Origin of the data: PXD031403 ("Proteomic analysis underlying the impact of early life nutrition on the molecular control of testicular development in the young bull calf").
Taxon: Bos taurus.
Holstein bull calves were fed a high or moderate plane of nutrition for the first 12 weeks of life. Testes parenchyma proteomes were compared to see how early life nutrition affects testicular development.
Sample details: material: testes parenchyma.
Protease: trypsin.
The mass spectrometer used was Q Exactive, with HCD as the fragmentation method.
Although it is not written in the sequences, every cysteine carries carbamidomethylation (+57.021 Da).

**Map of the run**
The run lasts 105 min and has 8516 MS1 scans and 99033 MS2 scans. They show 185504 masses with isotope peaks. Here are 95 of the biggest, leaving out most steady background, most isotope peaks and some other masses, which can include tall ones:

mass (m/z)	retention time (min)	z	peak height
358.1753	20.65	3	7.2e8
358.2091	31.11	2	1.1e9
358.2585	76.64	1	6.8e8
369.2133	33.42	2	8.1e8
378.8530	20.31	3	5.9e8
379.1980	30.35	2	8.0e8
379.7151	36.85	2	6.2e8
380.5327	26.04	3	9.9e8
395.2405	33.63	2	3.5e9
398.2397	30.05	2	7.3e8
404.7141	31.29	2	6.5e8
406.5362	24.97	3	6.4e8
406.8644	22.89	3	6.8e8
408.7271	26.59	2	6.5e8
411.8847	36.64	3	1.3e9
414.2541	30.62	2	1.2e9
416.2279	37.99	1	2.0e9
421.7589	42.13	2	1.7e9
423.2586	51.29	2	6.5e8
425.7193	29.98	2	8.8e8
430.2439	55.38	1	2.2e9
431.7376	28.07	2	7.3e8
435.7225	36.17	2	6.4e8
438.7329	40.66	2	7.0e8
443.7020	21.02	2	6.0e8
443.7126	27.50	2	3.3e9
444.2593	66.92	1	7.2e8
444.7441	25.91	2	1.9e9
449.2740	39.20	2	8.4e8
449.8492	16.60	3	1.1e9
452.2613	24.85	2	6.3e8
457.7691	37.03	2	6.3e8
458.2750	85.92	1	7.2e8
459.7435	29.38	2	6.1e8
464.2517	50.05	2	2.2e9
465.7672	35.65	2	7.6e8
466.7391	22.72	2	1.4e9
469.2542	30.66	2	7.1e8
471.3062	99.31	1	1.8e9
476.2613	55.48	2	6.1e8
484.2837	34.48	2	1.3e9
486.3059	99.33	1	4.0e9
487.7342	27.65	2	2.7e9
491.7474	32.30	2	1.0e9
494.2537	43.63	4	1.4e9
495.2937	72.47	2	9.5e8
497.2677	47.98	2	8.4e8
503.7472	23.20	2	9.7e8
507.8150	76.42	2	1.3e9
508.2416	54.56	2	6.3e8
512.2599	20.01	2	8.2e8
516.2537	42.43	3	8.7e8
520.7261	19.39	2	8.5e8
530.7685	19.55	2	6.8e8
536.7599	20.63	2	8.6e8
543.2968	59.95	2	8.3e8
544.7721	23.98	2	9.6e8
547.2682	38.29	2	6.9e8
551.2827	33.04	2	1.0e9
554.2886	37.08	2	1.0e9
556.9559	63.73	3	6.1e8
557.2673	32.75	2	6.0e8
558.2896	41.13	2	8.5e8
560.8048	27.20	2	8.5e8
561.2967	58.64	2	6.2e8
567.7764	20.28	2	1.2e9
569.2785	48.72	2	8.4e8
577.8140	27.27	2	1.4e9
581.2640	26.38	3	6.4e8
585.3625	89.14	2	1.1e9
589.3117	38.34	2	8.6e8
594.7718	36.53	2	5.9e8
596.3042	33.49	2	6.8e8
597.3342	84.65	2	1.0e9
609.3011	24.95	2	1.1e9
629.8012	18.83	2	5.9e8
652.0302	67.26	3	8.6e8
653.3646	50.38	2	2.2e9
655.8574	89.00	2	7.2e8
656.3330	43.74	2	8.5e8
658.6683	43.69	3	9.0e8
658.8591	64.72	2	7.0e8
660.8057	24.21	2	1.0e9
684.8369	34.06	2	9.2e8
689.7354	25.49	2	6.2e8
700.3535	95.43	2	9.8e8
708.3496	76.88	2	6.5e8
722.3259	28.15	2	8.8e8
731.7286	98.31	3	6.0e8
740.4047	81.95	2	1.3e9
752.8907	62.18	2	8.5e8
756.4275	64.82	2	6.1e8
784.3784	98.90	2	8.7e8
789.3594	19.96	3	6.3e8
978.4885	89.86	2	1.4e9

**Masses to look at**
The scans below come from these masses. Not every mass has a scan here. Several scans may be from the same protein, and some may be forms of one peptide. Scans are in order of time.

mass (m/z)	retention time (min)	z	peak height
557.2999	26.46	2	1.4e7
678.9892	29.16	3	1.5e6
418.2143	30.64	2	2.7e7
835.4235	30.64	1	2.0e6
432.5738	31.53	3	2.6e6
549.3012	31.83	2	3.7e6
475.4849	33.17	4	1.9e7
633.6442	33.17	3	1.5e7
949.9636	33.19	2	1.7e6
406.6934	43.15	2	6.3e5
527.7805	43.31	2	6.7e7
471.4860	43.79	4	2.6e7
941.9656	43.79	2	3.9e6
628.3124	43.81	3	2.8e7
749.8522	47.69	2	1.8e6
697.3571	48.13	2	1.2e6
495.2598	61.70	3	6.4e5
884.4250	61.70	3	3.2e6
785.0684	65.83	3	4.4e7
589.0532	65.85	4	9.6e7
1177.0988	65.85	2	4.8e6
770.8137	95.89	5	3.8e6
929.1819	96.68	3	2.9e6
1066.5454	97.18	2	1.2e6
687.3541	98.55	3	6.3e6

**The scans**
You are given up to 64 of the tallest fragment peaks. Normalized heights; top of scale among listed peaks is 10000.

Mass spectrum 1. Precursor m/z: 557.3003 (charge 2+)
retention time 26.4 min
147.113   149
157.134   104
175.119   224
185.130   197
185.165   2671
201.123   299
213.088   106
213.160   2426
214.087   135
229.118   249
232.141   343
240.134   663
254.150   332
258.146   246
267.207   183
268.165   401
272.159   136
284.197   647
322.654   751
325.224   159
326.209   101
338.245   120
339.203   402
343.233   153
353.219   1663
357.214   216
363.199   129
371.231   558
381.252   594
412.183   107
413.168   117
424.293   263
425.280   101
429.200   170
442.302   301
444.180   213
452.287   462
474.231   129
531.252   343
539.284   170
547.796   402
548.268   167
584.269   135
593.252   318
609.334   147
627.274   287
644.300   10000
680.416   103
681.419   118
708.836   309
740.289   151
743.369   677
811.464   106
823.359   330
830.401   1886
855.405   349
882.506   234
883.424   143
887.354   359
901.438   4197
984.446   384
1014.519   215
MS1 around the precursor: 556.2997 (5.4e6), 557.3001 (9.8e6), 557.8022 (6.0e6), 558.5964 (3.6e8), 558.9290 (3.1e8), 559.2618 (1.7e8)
Top candidate: VLASVP(+15.99)GP(+15.99)EGR
Confidence: fair, 75%
Labelled peaks:
mz,ion
157.134,internal LA-CO
175.119,y1
185.130,internal LA
185.165,a2
213.160,b2
232.141,y2
240.134,internal ASV-H2O
254.150,internal LAS-H2O
258.146,internal ASV
272.159,internal LAS
284.197,b3
322.654,y6^2+
343.233,a4
353.219,b4-H2O
371.231,b4
413.168,internal P(+15.99)GP(+15.99)E
452.287,b5-H2O
474.231,y4
531.252,y5
627.274,y6-NH3
644.300,y6
743.369,y7
830.401,y8
883.424,y9-H2O
901.438,y9
1014.519,y10

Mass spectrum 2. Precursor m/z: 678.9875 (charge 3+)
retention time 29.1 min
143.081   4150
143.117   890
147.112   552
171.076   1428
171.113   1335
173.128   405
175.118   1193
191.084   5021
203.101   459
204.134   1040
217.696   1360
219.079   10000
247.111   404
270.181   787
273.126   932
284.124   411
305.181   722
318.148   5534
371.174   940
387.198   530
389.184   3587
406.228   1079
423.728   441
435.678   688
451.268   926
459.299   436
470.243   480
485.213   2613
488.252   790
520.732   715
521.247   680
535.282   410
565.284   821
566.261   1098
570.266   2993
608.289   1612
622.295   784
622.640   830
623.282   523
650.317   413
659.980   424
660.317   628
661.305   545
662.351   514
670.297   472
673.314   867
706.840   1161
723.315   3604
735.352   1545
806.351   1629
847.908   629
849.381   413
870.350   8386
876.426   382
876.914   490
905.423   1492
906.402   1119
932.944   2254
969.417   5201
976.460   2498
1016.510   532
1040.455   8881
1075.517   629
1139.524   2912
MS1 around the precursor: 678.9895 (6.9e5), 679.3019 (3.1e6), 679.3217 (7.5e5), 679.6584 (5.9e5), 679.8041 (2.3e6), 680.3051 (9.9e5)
Top candidate: GP(+15.99)P(+15.99)GPQGP(+15.99)P(+15.99)GP(+15.99)P(+15.99)GPSFKPDR
Confidence: fair, 70%
Labelled peaks:
mz,ion
143.081,a2
171.076,b2
175.118,y1
284.124,b3
387.198,y3
423.728,y7^2+
565.284,y10^2+
566.261,b6
622.295,y18^3+
623.282,b7
650.317,y12^2+
659.980,y19^3+
660.317,y19^3+ iso1
662.351,y5
673.314,precursor-NH3^3+
706.840,y13^2+
735.352,y14^2+
847.908,y16^2+
849.381,b9
876.426,y17^2+
906.402,b10
932.944,y18^2+
1016.510,y9

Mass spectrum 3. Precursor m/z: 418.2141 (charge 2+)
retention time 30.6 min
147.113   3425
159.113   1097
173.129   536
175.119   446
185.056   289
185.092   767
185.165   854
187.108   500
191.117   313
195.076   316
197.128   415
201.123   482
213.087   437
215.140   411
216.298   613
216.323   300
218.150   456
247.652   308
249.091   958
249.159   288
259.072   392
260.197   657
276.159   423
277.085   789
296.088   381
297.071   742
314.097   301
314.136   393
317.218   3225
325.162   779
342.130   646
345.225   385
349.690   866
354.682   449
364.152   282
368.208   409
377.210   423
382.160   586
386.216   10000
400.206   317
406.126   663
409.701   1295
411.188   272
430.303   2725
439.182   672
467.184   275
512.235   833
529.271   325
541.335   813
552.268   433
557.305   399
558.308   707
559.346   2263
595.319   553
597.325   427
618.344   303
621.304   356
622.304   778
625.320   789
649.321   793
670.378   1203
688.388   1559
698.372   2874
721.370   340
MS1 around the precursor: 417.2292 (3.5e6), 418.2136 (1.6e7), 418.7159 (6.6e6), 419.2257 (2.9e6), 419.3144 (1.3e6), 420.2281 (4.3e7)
Top candidate: M(+15.99)EEIGLK
Confidence: firm, 99%
Labelled peaks:
mz,ion
147.113,y1
213.087,b2-CH4SO
249.091,a2
259.072,b2-H2O
260.197,y2
277.085,b2
317.218,y3
342.130,b3-CH4SO
386.216,precursor-CH4SO^2+
406.126,b3
409.701,precursor-NH3^2+
430.303,y4
512.235,b5-CH4SO
541.335,y5-H2O
559.346,y5
625.320,b6-CH4SO
670.378,y6-H2O
688.388,y6

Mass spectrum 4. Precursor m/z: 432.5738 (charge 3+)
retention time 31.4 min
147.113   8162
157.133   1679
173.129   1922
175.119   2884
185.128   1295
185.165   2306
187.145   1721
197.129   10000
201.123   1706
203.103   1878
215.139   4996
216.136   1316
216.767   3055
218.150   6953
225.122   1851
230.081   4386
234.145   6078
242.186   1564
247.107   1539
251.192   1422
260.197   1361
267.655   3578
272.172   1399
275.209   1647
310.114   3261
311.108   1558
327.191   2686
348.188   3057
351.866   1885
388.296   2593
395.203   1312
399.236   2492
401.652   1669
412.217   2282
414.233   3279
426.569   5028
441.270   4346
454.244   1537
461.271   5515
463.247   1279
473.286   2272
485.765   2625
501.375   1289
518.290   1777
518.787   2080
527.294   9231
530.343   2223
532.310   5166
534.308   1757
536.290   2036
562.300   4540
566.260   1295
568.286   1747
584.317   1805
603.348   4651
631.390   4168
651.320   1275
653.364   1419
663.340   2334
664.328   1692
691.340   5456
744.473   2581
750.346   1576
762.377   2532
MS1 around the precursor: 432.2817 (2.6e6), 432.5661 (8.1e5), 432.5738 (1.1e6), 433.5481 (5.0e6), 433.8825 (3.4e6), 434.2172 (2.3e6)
Top candidate: ELGDHITNLRK
Confidence: firm, 99%
Labelled peaks:
mz,ion
147.113,y1
215.139,a2
225.122,b2-H2O
310.114,internal GDH
351.866,y9^3+
426.569,precursor-H2O^3+
441.270,y7^2+
518.290,y9-H2O^2+
527.294,y9^2+
530.343,y4
631.390,y5
744.473,y6
Looks chimeric with: LREYEAALNSK [z=3] - y2 234.145, y3 348.188, b3 399.236, y4 461.271, y5 532.310, b4 562.300, y6 603.348, b5 691.340, b6 762.377

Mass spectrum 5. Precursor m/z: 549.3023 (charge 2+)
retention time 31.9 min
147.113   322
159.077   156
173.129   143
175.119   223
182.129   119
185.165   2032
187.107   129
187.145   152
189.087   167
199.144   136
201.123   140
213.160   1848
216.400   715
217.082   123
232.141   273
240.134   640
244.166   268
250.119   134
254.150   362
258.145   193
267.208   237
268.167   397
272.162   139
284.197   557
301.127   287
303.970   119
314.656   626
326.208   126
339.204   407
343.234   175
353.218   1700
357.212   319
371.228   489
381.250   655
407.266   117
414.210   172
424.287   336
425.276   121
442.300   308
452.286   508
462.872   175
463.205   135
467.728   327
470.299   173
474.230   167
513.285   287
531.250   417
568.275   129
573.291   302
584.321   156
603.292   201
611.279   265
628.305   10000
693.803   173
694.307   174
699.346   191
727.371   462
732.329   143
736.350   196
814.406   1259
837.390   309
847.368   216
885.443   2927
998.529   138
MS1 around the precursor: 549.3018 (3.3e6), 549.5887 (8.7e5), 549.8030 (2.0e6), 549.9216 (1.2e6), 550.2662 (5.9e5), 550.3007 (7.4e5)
Top candidate: VLASVPGP(+15.99)EGR
Confidence: fair, 70%
Labelled peaks:
mz,ion
159.077,internal AS
175.119,y1
185.165,a2
187.107,internal SV
213.160,b2
232.141,y2
240.134,internal ASV-H2O
254.150,internal VPG
258.145,internal ASV
272.162,internal LAS
284.197,b3
314.656,y6^2+
343.234,a4
353.218,b4-H2O
371.228,b4
442.300,a5
452.286,b5-H2O
470.299,b5
474.230,y4
531.250,y5
611.279,y6-NH3
628.305,y6
727.371,y7
814.406,y8
885.443,y9
998.529,y10

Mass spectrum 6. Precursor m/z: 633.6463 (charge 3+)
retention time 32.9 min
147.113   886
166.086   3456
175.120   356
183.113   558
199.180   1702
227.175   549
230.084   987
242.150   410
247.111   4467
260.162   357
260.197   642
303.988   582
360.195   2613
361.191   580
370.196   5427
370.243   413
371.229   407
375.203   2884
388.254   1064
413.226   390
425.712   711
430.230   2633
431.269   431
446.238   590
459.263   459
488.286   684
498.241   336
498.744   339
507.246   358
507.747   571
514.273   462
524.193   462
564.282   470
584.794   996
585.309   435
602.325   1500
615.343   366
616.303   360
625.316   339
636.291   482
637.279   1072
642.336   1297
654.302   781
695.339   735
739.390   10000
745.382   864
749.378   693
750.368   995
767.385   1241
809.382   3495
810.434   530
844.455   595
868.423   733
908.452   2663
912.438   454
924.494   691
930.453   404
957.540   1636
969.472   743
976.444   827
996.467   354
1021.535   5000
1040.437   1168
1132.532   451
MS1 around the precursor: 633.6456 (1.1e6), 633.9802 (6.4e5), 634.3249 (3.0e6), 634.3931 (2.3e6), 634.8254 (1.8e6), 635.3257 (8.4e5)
Top candidate: QHM(+15.99)QLLYTEPGATHTR
Confidence: firm, 99%
Labelled peaks:
mz,ion
175.120,y1
361.191,y7-H2O^2+
370.196,y7^2+
413.226,y3
425.712,y8-H2O^2+
507.246,b8-H2O^2+
507.747,b8-NH3^2+
514.273,y4
524.193,b4-NH3
585.309,y5
625.316,y6-NH3
636.291,b5-H2O
637.279,b5-NH3
642.336,y6
654.302,b5
739.390,y7
749.378,b6-H2O
750.368,b6-NH3
767.385,b6
868.423,y8
912.438,b7-H2O
930.453,b7
969.472,y9
1132.532,y10

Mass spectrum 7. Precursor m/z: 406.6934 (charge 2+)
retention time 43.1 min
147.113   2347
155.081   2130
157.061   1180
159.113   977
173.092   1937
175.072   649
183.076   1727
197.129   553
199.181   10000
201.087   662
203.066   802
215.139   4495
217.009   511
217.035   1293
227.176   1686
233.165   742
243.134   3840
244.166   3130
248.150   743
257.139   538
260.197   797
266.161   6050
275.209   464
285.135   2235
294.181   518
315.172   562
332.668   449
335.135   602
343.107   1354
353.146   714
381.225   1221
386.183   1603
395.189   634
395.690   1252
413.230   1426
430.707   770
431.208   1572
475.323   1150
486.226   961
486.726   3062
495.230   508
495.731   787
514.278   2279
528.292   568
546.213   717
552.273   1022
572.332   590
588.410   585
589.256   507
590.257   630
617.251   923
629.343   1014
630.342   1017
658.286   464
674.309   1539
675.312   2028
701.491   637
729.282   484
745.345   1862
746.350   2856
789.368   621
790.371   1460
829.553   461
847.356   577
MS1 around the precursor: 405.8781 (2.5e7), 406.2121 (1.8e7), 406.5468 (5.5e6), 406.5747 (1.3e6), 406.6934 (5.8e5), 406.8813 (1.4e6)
Top candidate: no reliable match

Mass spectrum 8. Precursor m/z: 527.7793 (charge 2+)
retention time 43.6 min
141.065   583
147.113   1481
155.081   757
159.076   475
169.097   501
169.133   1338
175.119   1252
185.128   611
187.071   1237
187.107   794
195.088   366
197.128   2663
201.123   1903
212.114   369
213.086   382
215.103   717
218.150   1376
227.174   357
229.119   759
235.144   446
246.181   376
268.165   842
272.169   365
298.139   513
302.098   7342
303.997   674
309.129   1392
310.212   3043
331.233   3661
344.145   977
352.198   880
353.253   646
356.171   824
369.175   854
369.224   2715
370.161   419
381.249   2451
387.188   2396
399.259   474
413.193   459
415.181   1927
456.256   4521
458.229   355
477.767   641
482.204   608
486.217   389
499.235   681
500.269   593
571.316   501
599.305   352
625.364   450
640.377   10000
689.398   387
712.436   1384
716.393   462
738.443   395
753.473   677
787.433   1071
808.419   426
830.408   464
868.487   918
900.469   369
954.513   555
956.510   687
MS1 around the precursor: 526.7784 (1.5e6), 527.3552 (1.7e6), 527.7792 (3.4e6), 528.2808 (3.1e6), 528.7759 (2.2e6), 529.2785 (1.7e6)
Top candidate: ADDILASPPR
Confidence: firm, 99%
Labelled peaks:
mz,ion
159.076,a2
175.119,y1
185.128,internal LA
187.071,b2
201.123,internal DI-CO
227.174,internal IL
229.119,internal DI
272.169,y2
302.098,b3
344.145,internal DDI
352.198,y3-NH3
369.224,y3
387.188,a4
415.181,b4
456.256,y4
599.305,b6
640.377,y6
868.487,y8

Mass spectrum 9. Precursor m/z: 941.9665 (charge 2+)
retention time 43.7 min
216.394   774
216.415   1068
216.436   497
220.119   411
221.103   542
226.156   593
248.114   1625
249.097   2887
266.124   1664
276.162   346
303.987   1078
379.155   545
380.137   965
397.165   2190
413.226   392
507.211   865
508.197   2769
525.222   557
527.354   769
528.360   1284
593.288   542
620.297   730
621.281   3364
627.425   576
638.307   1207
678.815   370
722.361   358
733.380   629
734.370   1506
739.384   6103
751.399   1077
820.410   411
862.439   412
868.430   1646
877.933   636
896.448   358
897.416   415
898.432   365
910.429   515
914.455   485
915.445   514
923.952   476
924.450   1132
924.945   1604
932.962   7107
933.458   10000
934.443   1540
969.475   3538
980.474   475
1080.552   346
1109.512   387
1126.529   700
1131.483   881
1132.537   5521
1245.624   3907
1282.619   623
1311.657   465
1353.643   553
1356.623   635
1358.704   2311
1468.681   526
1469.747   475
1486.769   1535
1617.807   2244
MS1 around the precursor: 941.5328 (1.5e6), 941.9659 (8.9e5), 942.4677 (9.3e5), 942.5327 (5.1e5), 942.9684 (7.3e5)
Relative to scan 6, the neutral mass is about 16.00 Da lighter. Shared peaks include that scan's y3, y7, y8, y9 and y10. Shifted by that mass: scan 6's b5 to 638.307, b6 to 751.399, b7 to 914.455.
Top candidate: QHMQLLYTEPGATHTR
Confidence: firm, 99%
Labelled peaks:
mz,ion
248.114,b2-H2O
249.097,b2-NH3
266.124,b2
379.155,b3-H2O
380.137,b3-NH3
397.165,b3
413.226,y3
507.211,b4-H2O
508.197,b4-NH3
525.222,b4
620.297,b5-H2O
621.281,b5-NH3
638.307,b5
722.361,y7-NH3
733.380,b6-H2O
734.370,b6-NH3
739.384,y7
751.399,b6
868.430,y8
877.933,y15^2+
896.448,b7-H2O
914.455,b7
932.962,precursor-H2O^2+
933.458,precursor-NH3^2+
969.475,y9
1126.529,b9-H2O
1132.537,y10
1245.624,y11
1358.704,y12
1469.747,y13-NH3
1486.769,y13
1617.807,y14

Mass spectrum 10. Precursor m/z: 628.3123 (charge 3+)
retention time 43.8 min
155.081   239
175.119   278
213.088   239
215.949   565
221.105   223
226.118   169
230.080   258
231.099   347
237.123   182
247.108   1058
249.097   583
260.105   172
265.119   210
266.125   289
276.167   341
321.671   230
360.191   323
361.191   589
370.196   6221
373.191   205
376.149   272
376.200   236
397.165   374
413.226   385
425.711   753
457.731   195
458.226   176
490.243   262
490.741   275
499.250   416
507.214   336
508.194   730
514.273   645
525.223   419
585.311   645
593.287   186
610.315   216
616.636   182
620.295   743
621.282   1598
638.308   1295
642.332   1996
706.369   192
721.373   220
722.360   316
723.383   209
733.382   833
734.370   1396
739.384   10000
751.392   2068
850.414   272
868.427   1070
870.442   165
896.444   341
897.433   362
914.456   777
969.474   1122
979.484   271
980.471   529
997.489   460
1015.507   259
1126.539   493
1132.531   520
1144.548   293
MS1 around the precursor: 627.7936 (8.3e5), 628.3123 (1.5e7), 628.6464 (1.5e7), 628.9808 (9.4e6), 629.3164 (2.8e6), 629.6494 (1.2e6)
Same neutral mass as scan 9, in a different charge state and at about the same time. Recurring here: that scan's b5, b6, b7, y3, y7, y8, y9 and y10.
Top candidate: QHMQLLYTEPGATHTR
Confidence: firm, 99%
Labelled peaks:
mz,ion
155.081,internal PG
175.119,y1
213.088,internal TE-H2O
226.118,internal PGA
231.099,internal TE
237.123,internal YT-CO
247.108,internal YT-H2O
249.097,b2-NH3
260.105,internal MQ
265.119,internal YT
266.125,b2
276.167,y2
321.671,y6^2+
361.191,y7-H2O^2+
370.196,y7^2+
373.191,internal MQL
376.200,b6^2+
397.165,b3
413.226,y3
425.711,y8-H2O^2+
457.731,b7^2+
499.250,b8-H2O^2+
507.214,b4-H2O
508.194,b4-NH3
514.273,y4
525.223,b4
585.311,y5
610.315,a5
620.295,b5-H2O
621.282,b5-NH3
638.308,b5
642.332,y6
721.373,y7-H2O
722.360,y7-NH3
733.382,b6-H2O
734.370,b6-NH3
739.384,y7
751.392,b6
850.414,y8-H2O
868.427,y8
896.444,b7-H2O
897.433,b7-NH3
914.456,b7
969.474,y9
997.489,b8-H2O
1015.507,b8
1126.539,b9-H2O
1132.531,y10
1144.548,b9

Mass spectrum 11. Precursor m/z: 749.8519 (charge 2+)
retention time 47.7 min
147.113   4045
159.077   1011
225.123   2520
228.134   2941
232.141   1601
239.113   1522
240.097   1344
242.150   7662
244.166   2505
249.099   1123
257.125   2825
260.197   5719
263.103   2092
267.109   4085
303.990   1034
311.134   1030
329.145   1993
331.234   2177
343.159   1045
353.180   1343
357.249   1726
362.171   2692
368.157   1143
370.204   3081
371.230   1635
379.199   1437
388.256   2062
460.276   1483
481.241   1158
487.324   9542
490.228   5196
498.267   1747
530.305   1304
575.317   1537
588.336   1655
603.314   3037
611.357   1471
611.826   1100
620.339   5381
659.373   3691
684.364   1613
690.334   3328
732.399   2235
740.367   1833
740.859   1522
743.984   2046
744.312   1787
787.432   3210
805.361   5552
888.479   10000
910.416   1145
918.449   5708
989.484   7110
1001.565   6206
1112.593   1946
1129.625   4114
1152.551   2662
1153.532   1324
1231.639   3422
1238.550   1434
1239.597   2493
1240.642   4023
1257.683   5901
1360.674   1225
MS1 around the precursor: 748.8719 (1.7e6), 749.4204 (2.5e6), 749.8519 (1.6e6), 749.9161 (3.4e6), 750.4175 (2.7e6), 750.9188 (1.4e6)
Top candidate: TGTSYALDCGAGIGR
Confidence: firm, 99%
Labelled peaks:
mz,ion
159.077,b2
232.141,y2
329.145,b4-H2O
530.305,y6
690.334,y7
805.361,y8
918.449,y9
989.484,y10
1152.551,y11
1239.597,y12
Looks chimeric with: LQQQLTQAQEALK [z=2] - y1 147.113, b2 242.150, y2 260.197, y3 331.234, y4 460.276, b4 498.267, y5 588.336, y6 659.373, y7 787.432, y8 888.479, y9 1001.565, y10 1129.625, y11 1257.683

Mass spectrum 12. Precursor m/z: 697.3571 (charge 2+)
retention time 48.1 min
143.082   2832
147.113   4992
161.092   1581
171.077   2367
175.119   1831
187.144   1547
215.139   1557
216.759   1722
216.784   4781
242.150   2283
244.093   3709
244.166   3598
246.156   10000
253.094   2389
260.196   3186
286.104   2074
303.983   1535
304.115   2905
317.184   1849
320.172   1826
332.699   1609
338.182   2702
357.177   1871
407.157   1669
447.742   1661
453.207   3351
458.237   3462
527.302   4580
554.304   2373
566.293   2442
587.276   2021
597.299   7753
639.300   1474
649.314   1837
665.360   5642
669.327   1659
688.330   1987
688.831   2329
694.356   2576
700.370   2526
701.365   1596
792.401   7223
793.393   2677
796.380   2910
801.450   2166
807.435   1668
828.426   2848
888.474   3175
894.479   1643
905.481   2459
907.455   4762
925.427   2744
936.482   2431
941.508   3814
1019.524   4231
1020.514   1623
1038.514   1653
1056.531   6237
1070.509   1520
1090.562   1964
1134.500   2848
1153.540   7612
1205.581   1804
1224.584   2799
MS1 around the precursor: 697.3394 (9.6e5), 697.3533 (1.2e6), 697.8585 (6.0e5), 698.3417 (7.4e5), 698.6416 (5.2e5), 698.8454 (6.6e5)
Top candidate: SLHDLQLEPDAR
Confidence: firm, 99%
Labelled peaks:
mz,ion
175.119,y1
246.156,y2
320.172,b3-H2O
338.182,b3
357.177,internal DLQ
453.207,b4
458.237,y4
566.293,b5
587.276,y5
597.299,y10^2+
694.356,b6
700.370,y6
807.435,b7
828.426,y7
936.482,b8
941.508,y8
1038.514,y9-H2O
1056.531,y9

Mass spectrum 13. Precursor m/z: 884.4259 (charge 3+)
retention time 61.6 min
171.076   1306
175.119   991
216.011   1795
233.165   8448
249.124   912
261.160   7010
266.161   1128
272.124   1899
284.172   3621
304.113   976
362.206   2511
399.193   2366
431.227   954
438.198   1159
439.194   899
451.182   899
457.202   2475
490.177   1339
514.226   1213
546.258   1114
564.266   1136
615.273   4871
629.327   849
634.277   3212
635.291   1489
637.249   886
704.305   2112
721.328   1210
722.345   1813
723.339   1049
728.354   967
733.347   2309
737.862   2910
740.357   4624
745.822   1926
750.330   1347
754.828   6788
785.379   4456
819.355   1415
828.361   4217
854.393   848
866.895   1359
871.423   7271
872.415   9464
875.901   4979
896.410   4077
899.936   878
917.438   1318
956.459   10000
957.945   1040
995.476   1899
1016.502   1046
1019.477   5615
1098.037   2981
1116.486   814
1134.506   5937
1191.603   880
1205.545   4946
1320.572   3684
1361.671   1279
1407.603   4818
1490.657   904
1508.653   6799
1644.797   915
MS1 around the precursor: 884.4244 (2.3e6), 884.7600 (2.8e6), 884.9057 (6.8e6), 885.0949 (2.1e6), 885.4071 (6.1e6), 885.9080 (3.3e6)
Top candidate: DGVGQP(+15.99)GLP(+15.99)GPP(+15.99)GP(+15.99)P(+15.99)GPVVYVSEQDR
Confidence: fair, 65%
Labelled peaks:
mz,ion
175.119,y1
272.124,b3
362.206,internal VVY
438.198,internal P(+15.99)GPP(+15.99)G
439.194,b5-H2O
457.202,b5
629.327,internal P(+15.99)GPVVY
634.277,y5
722.345,b8-H2O
723.339,b8-NH3
733.347,y6
737.862,y13^2+
740.357,b8
871.423,y16^2+
896.410,y7
899.936,y17^2+
956.459,y18^2+
995.476,y8
1098.037,y21^2+
1191.603,y10
1361.671,y12
1644.797,y15

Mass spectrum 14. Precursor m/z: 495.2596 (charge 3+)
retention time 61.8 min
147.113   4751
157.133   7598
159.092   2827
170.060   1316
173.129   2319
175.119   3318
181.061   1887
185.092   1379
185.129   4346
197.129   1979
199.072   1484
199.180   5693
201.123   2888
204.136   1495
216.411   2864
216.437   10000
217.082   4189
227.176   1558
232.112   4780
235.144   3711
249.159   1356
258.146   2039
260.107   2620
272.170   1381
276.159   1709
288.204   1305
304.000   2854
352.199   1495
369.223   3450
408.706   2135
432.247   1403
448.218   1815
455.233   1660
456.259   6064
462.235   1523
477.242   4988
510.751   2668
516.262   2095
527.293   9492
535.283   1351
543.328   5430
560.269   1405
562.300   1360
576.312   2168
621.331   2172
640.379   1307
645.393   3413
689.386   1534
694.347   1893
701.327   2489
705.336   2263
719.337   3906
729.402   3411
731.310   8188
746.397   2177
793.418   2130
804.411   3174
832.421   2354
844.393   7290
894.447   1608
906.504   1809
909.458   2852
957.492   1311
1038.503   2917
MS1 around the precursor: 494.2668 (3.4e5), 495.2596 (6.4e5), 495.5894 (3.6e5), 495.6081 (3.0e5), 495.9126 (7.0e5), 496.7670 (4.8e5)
Relative to scan 8, this peptide measures about 429.21 Da heavier. Shared peaks include that scan's y1, y2, y3, y4 and y6. Shifted by that mass: that scan's b3 to 731.310 (b6 here), b4 to 844.393 (b7 here).
Top candidate: SWRADDILASPPR
Confidence: firm, 99%
Labelled peaks:
mz,ion
159.092,Imm-W
175.119,y1
272.170,y2
352.199,y3-NH3
369.223,y3
456.259,y4
527.293,y5
640.379,y6
731.310,b6
844.393,b7

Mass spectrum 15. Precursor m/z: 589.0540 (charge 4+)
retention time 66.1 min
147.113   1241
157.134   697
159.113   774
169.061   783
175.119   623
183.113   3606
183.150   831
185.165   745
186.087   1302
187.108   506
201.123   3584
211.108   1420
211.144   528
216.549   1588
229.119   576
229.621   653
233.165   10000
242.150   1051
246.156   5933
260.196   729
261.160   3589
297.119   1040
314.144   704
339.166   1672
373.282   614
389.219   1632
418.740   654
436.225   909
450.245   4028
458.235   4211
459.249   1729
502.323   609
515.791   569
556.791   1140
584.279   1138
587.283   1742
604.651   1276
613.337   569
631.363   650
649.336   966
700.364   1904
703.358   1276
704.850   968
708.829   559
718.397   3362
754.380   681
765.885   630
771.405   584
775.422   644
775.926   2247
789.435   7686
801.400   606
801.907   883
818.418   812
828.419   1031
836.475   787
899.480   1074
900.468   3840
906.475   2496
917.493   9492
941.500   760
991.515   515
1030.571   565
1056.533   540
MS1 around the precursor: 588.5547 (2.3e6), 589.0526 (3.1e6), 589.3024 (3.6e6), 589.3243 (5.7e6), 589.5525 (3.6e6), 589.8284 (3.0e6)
Against scan 12, the neutral mass is about 959.49 Da heavier. Shared peaks include that scan's y1, y2, y4, y5, y6, y7, y8 and y9.
Top candidate: EVQGQPLAHSLHDLQLEPDAR
Confidence: firm, 99%
Labelled peaks:
mz,ion
175.119,y1
201.123,a2
211.108,b2-H2O
229.119,b2
229.621,y4^2+
246.156,y2
314.144,internal QGQ
339.166,b3-H2O
436.225,y11^3+
458.235,y4
556.791,y20^4+
587.283,y5
604.651,y16^3+
649.336,b12^2+
700.364,y6
703.358,b19^3+
754.380,b14-H2O^2+
765.885,y13^2+
801.400,y14^2+
801.907,y14^2+ iso1
818.418,b15-H2O^2+
828.419,y7
906.475,y16^2+
941.500,y8
1056.533,y9
Looks chimeric with: FLQASEELLK [z=2] - y1 147.113, y2 260.196, b2 261.160, y3 373.282, b3 389.219, y4 502.323, y5 631.363, y6 718.397, y7 789.435, y8 917.493, y9 1030.571

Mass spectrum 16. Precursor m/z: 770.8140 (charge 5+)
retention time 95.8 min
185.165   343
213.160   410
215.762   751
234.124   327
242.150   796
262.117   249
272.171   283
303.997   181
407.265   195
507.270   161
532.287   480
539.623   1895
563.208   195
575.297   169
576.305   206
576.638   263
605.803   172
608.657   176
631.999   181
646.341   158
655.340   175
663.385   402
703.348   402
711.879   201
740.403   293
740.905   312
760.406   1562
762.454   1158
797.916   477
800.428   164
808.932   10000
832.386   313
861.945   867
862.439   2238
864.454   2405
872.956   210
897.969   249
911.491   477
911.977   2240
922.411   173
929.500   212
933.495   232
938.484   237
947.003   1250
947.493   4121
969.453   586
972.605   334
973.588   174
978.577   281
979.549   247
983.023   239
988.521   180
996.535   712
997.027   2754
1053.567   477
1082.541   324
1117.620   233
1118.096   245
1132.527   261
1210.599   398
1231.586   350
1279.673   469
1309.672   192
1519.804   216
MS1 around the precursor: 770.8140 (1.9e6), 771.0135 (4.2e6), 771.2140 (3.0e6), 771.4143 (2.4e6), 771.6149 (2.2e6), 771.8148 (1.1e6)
Top candidate: VLLEAHVPLPHGTDN(+0.98)EVAVLQPPLVQLHEGNPYPR
Confidence: good, 95%
Labelled peaks:
mz,ion
185.165,a2
213.160,b2
242.150,internal LQ
272.171,y2
407.265,internal VPLP
507.270,y13^3+
532.287,y4
539.623,y14^3+
575.297,b16^3+
605.803,y10^2+
631.999,b18^3+
646.341,y5
655.340,y11^2+
663.385,b6
703.348,y6
711.879,y12^2+
740.403,b14^2+
740.905,b14^2+ iso1
760.406,y13^2+
762.454,b7
797.916,b15^2+
800.428,y14-NH3^2+
808.932,y14^2+
832.386,y7
862.439,b16^2+
864.454,y15-NH3^2+
872.956,y15^2+
911.977,b17^2+
929.500,y16^2+
938.484,b18-H2O^2+
947.493,b18^2+
969.453,y8
972.605,b9
988.521,b19-NH3^2+
997.027,b19^2+
1053.567,b20^2+
1082.541,y9
1210.599,y10
1309.672,y11
1519.804,y13

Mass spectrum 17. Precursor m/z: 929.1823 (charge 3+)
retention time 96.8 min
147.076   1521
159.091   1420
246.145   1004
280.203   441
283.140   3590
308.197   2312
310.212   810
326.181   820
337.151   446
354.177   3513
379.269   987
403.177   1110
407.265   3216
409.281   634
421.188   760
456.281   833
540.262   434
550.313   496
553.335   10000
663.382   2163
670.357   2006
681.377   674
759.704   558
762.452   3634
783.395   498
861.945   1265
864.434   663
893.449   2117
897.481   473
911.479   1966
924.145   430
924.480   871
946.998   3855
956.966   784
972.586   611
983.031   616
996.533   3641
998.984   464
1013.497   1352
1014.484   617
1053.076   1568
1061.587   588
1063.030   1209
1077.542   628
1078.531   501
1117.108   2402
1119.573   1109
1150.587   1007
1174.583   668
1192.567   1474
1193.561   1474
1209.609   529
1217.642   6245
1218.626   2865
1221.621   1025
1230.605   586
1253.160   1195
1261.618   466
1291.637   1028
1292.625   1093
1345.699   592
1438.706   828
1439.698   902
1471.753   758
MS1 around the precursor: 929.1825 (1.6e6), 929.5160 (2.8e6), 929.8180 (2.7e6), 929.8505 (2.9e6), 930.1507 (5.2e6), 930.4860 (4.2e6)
Compared with scan 16, the neutral mass is about 1064.51 Da lighter. Recurring here: that scan's b6, b7 and b9.
Top candidate: VLLEAHVPLPHGTDNEVAVLQPPLVQ
Confidence: good, 90%
Labelled peaks:
mz,ion
147.076,y1
246.145,y2
308.197,internal PLP
310.212,internal VPL
407.265,internal VPLP
456.281,y4
553.335,y5
663.382,b6
762.452,b7
861.945,b16^2+
911.479,b17^2+
946.998,b18^2+
972.586,b9
996.533,b19^2+
1053.076,b20^2+
1117.108,b21^2+

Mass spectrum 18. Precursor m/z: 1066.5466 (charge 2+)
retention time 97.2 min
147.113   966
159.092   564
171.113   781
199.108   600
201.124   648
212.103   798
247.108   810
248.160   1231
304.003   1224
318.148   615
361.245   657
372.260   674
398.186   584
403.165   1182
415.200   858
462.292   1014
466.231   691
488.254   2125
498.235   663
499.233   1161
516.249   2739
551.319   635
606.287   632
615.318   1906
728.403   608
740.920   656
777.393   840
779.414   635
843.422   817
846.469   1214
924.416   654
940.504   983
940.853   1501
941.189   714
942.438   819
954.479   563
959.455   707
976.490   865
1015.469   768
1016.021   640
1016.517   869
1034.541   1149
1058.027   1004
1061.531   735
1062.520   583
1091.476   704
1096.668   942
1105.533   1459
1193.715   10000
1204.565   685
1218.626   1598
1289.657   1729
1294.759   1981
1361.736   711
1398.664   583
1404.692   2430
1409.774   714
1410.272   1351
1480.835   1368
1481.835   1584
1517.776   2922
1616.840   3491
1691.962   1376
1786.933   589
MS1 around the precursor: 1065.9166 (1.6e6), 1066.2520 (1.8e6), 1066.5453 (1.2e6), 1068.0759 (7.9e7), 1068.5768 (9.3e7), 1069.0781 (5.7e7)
Top candidate: TPM(+15.99)GIVLDALEQQEETITK
Confidence: firm, 99%
Labelled peaks:
mz,ion
147.113,y1
171.113,a2
199.108,b2
248.160,y2
318.148,a3
361.245,y3
403.165,b4
415.200,internal PM(+15.99)GI
462.292,y4
488.254,a5
498.235,b5-H2O
516.249,b5
551.319,b6-CH4SO
615.318,b6
728.403,b7
843.422,b8
976.490,y8
1016.021,y18^2+
1016.517,y18^2+ iso1
1034.541,precursor-CH4SO^2+
1058.027,precursor-NH3^2+
1105.533,y9
1218.626,y10
1289.657,y11
1404.692,y12
1517.776,y13
1616.840,y14
1786.933,y16

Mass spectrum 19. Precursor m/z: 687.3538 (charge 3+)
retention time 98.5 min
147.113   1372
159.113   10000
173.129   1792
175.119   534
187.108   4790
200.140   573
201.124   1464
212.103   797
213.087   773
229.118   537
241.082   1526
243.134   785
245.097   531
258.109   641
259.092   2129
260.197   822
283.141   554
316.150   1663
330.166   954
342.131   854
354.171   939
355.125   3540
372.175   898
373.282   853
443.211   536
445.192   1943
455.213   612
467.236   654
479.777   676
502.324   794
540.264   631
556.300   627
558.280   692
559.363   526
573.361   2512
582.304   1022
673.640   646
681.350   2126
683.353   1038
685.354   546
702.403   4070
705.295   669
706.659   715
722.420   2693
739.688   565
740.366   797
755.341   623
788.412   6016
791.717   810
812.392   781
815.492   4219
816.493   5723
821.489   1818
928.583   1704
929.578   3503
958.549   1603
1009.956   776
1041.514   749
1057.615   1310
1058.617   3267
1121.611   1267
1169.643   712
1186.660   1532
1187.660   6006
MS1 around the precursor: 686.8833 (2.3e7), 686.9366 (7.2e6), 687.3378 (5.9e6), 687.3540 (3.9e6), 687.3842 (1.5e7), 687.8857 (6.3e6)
Top candidate: QENLPDEIYHVYSLALR
Confidence: firm, 99%
Labelled peaks:
mz,ion
175.119,y1
241.082,b2-NH3
258.109,b2
342.131,internal PDE
355.125,b3-NH3
455.213,internal LPDE
479.777,y8^2+
559.363,y5
681.350,precursor-H2O^3+
722.420,y6
755.341,internal PDEIYH
788.412,y13^2+
821.489,y7
958.549,y8
1121.611,y9
Looks chimeric with: SVEELLEAELLK [z=2] - y1 147.113, b2 187.108, y2 260.197, b3 316.150, y3 373.282, b4 445.192, y4 502.324, b5 558.280, y5 573.361, y6 702.403, y7 815.492, y9 1057.615, y10 1186.660

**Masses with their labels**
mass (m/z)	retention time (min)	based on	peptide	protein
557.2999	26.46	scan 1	VLASVP(+15.99)GP(+15.99)EGR (uncertain)	COL18A1, if the peptide is right
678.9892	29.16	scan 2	GP(+15.99)P(+15.99)GPQGP(+15.99)P(+15.99)GP(+15.99)P(+15.99)GPSFKPDR (uncertain)	COL18A1, if the peptide is right
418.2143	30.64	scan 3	M(+15.99)EEIGLK	ARL6IP5
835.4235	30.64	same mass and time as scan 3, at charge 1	M(+15.99)EEIGLK	ARL6IP5
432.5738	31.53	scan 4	ELGDHITNLRK	FTH1
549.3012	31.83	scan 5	VLASVPGP(+15.99)EGR (uncertain)	COL18A1, if the peptide is right
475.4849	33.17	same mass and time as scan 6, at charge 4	QHM(+15.99)QLLYTEPGATHTR	COL18A1
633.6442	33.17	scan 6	QHM(+15.99)QLLYTEPGATHTR	COL18A1
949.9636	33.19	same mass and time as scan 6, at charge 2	QHM(+15.99)QLLYTEPGATHTR	COL18A1
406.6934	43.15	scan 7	unknown	-
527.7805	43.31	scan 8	ADDILASPPR	COL18A1
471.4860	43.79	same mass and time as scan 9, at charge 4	QHMQLLYTEPGATHTR	COL18A1
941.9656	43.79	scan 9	QHMQLLYTEPGATHTR	COL18A1
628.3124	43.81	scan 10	QHMQLLYTEPGATHTR	COL18A1
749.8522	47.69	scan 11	TGTSYALDCGAGIGR	NTMT1
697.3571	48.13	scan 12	SLHDLQLEPDAR	COL18A1
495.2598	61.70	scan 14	SWRADDILASPPR	COL18A1
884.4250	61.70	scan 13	DGVGQP(+15.99)GLP(+15.99)GPP(+15.99)GP(+15.99)P(+15.99)GPVVYVSEQDR (uncertain)	COL18A1, if the peptide is right
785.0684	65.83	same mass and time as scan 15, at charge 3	EVQGQPLAHSLHDLQLEPDAR	COL18A1
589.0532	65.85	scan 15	EVQGQPLAHSLHDLQLEPDAR	COL18A1
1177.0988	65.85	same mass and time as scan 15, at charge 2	EVQGQPLAHSLHDLQLEPDAR	COL18A1
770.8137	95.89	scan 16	VLLEAHVPLPHGTDN(+0.98)EVAVLQPPLVQLHEGNPYPR	COL18A1
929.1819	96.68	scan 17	VLLEAHVPLPHGTDNEVAVLQPPLVQ	COL18A1
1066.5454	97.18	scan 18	TPM(+15.99)GIVLDALEQQEETITK	ARL6IP5
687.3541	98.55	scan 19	QENLPDEIYHVYSLALR	NTMT1

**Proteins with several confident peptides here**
- Scans 3 and 18: 2 peptides of PRA1 family protein 3 (ARL6IP5, Q5E9M1). These scans cover residues 152-158 and 160-178 of its 188 residues.
- Scans 6, 8, 9, 10, 12, 14, 15, 16 and 17: 7 peptides of Collagen type XVIII alpha 1 chain (COL18A1, F1N6W9). These scans cover residues 566-581, 615-635, 1492-1526 and 1536-1548 of its 1761 residues. Scans 1, 2, 5 and 13 may belong here too.
- Scans 11 and 19: 2 peptides of N-terminal Xaa-Pro-Lys N-methyltransferase 1 (NTMT1, Q2T9N3). These scans cover residues 60-74 and 207-223 of its 223 residues.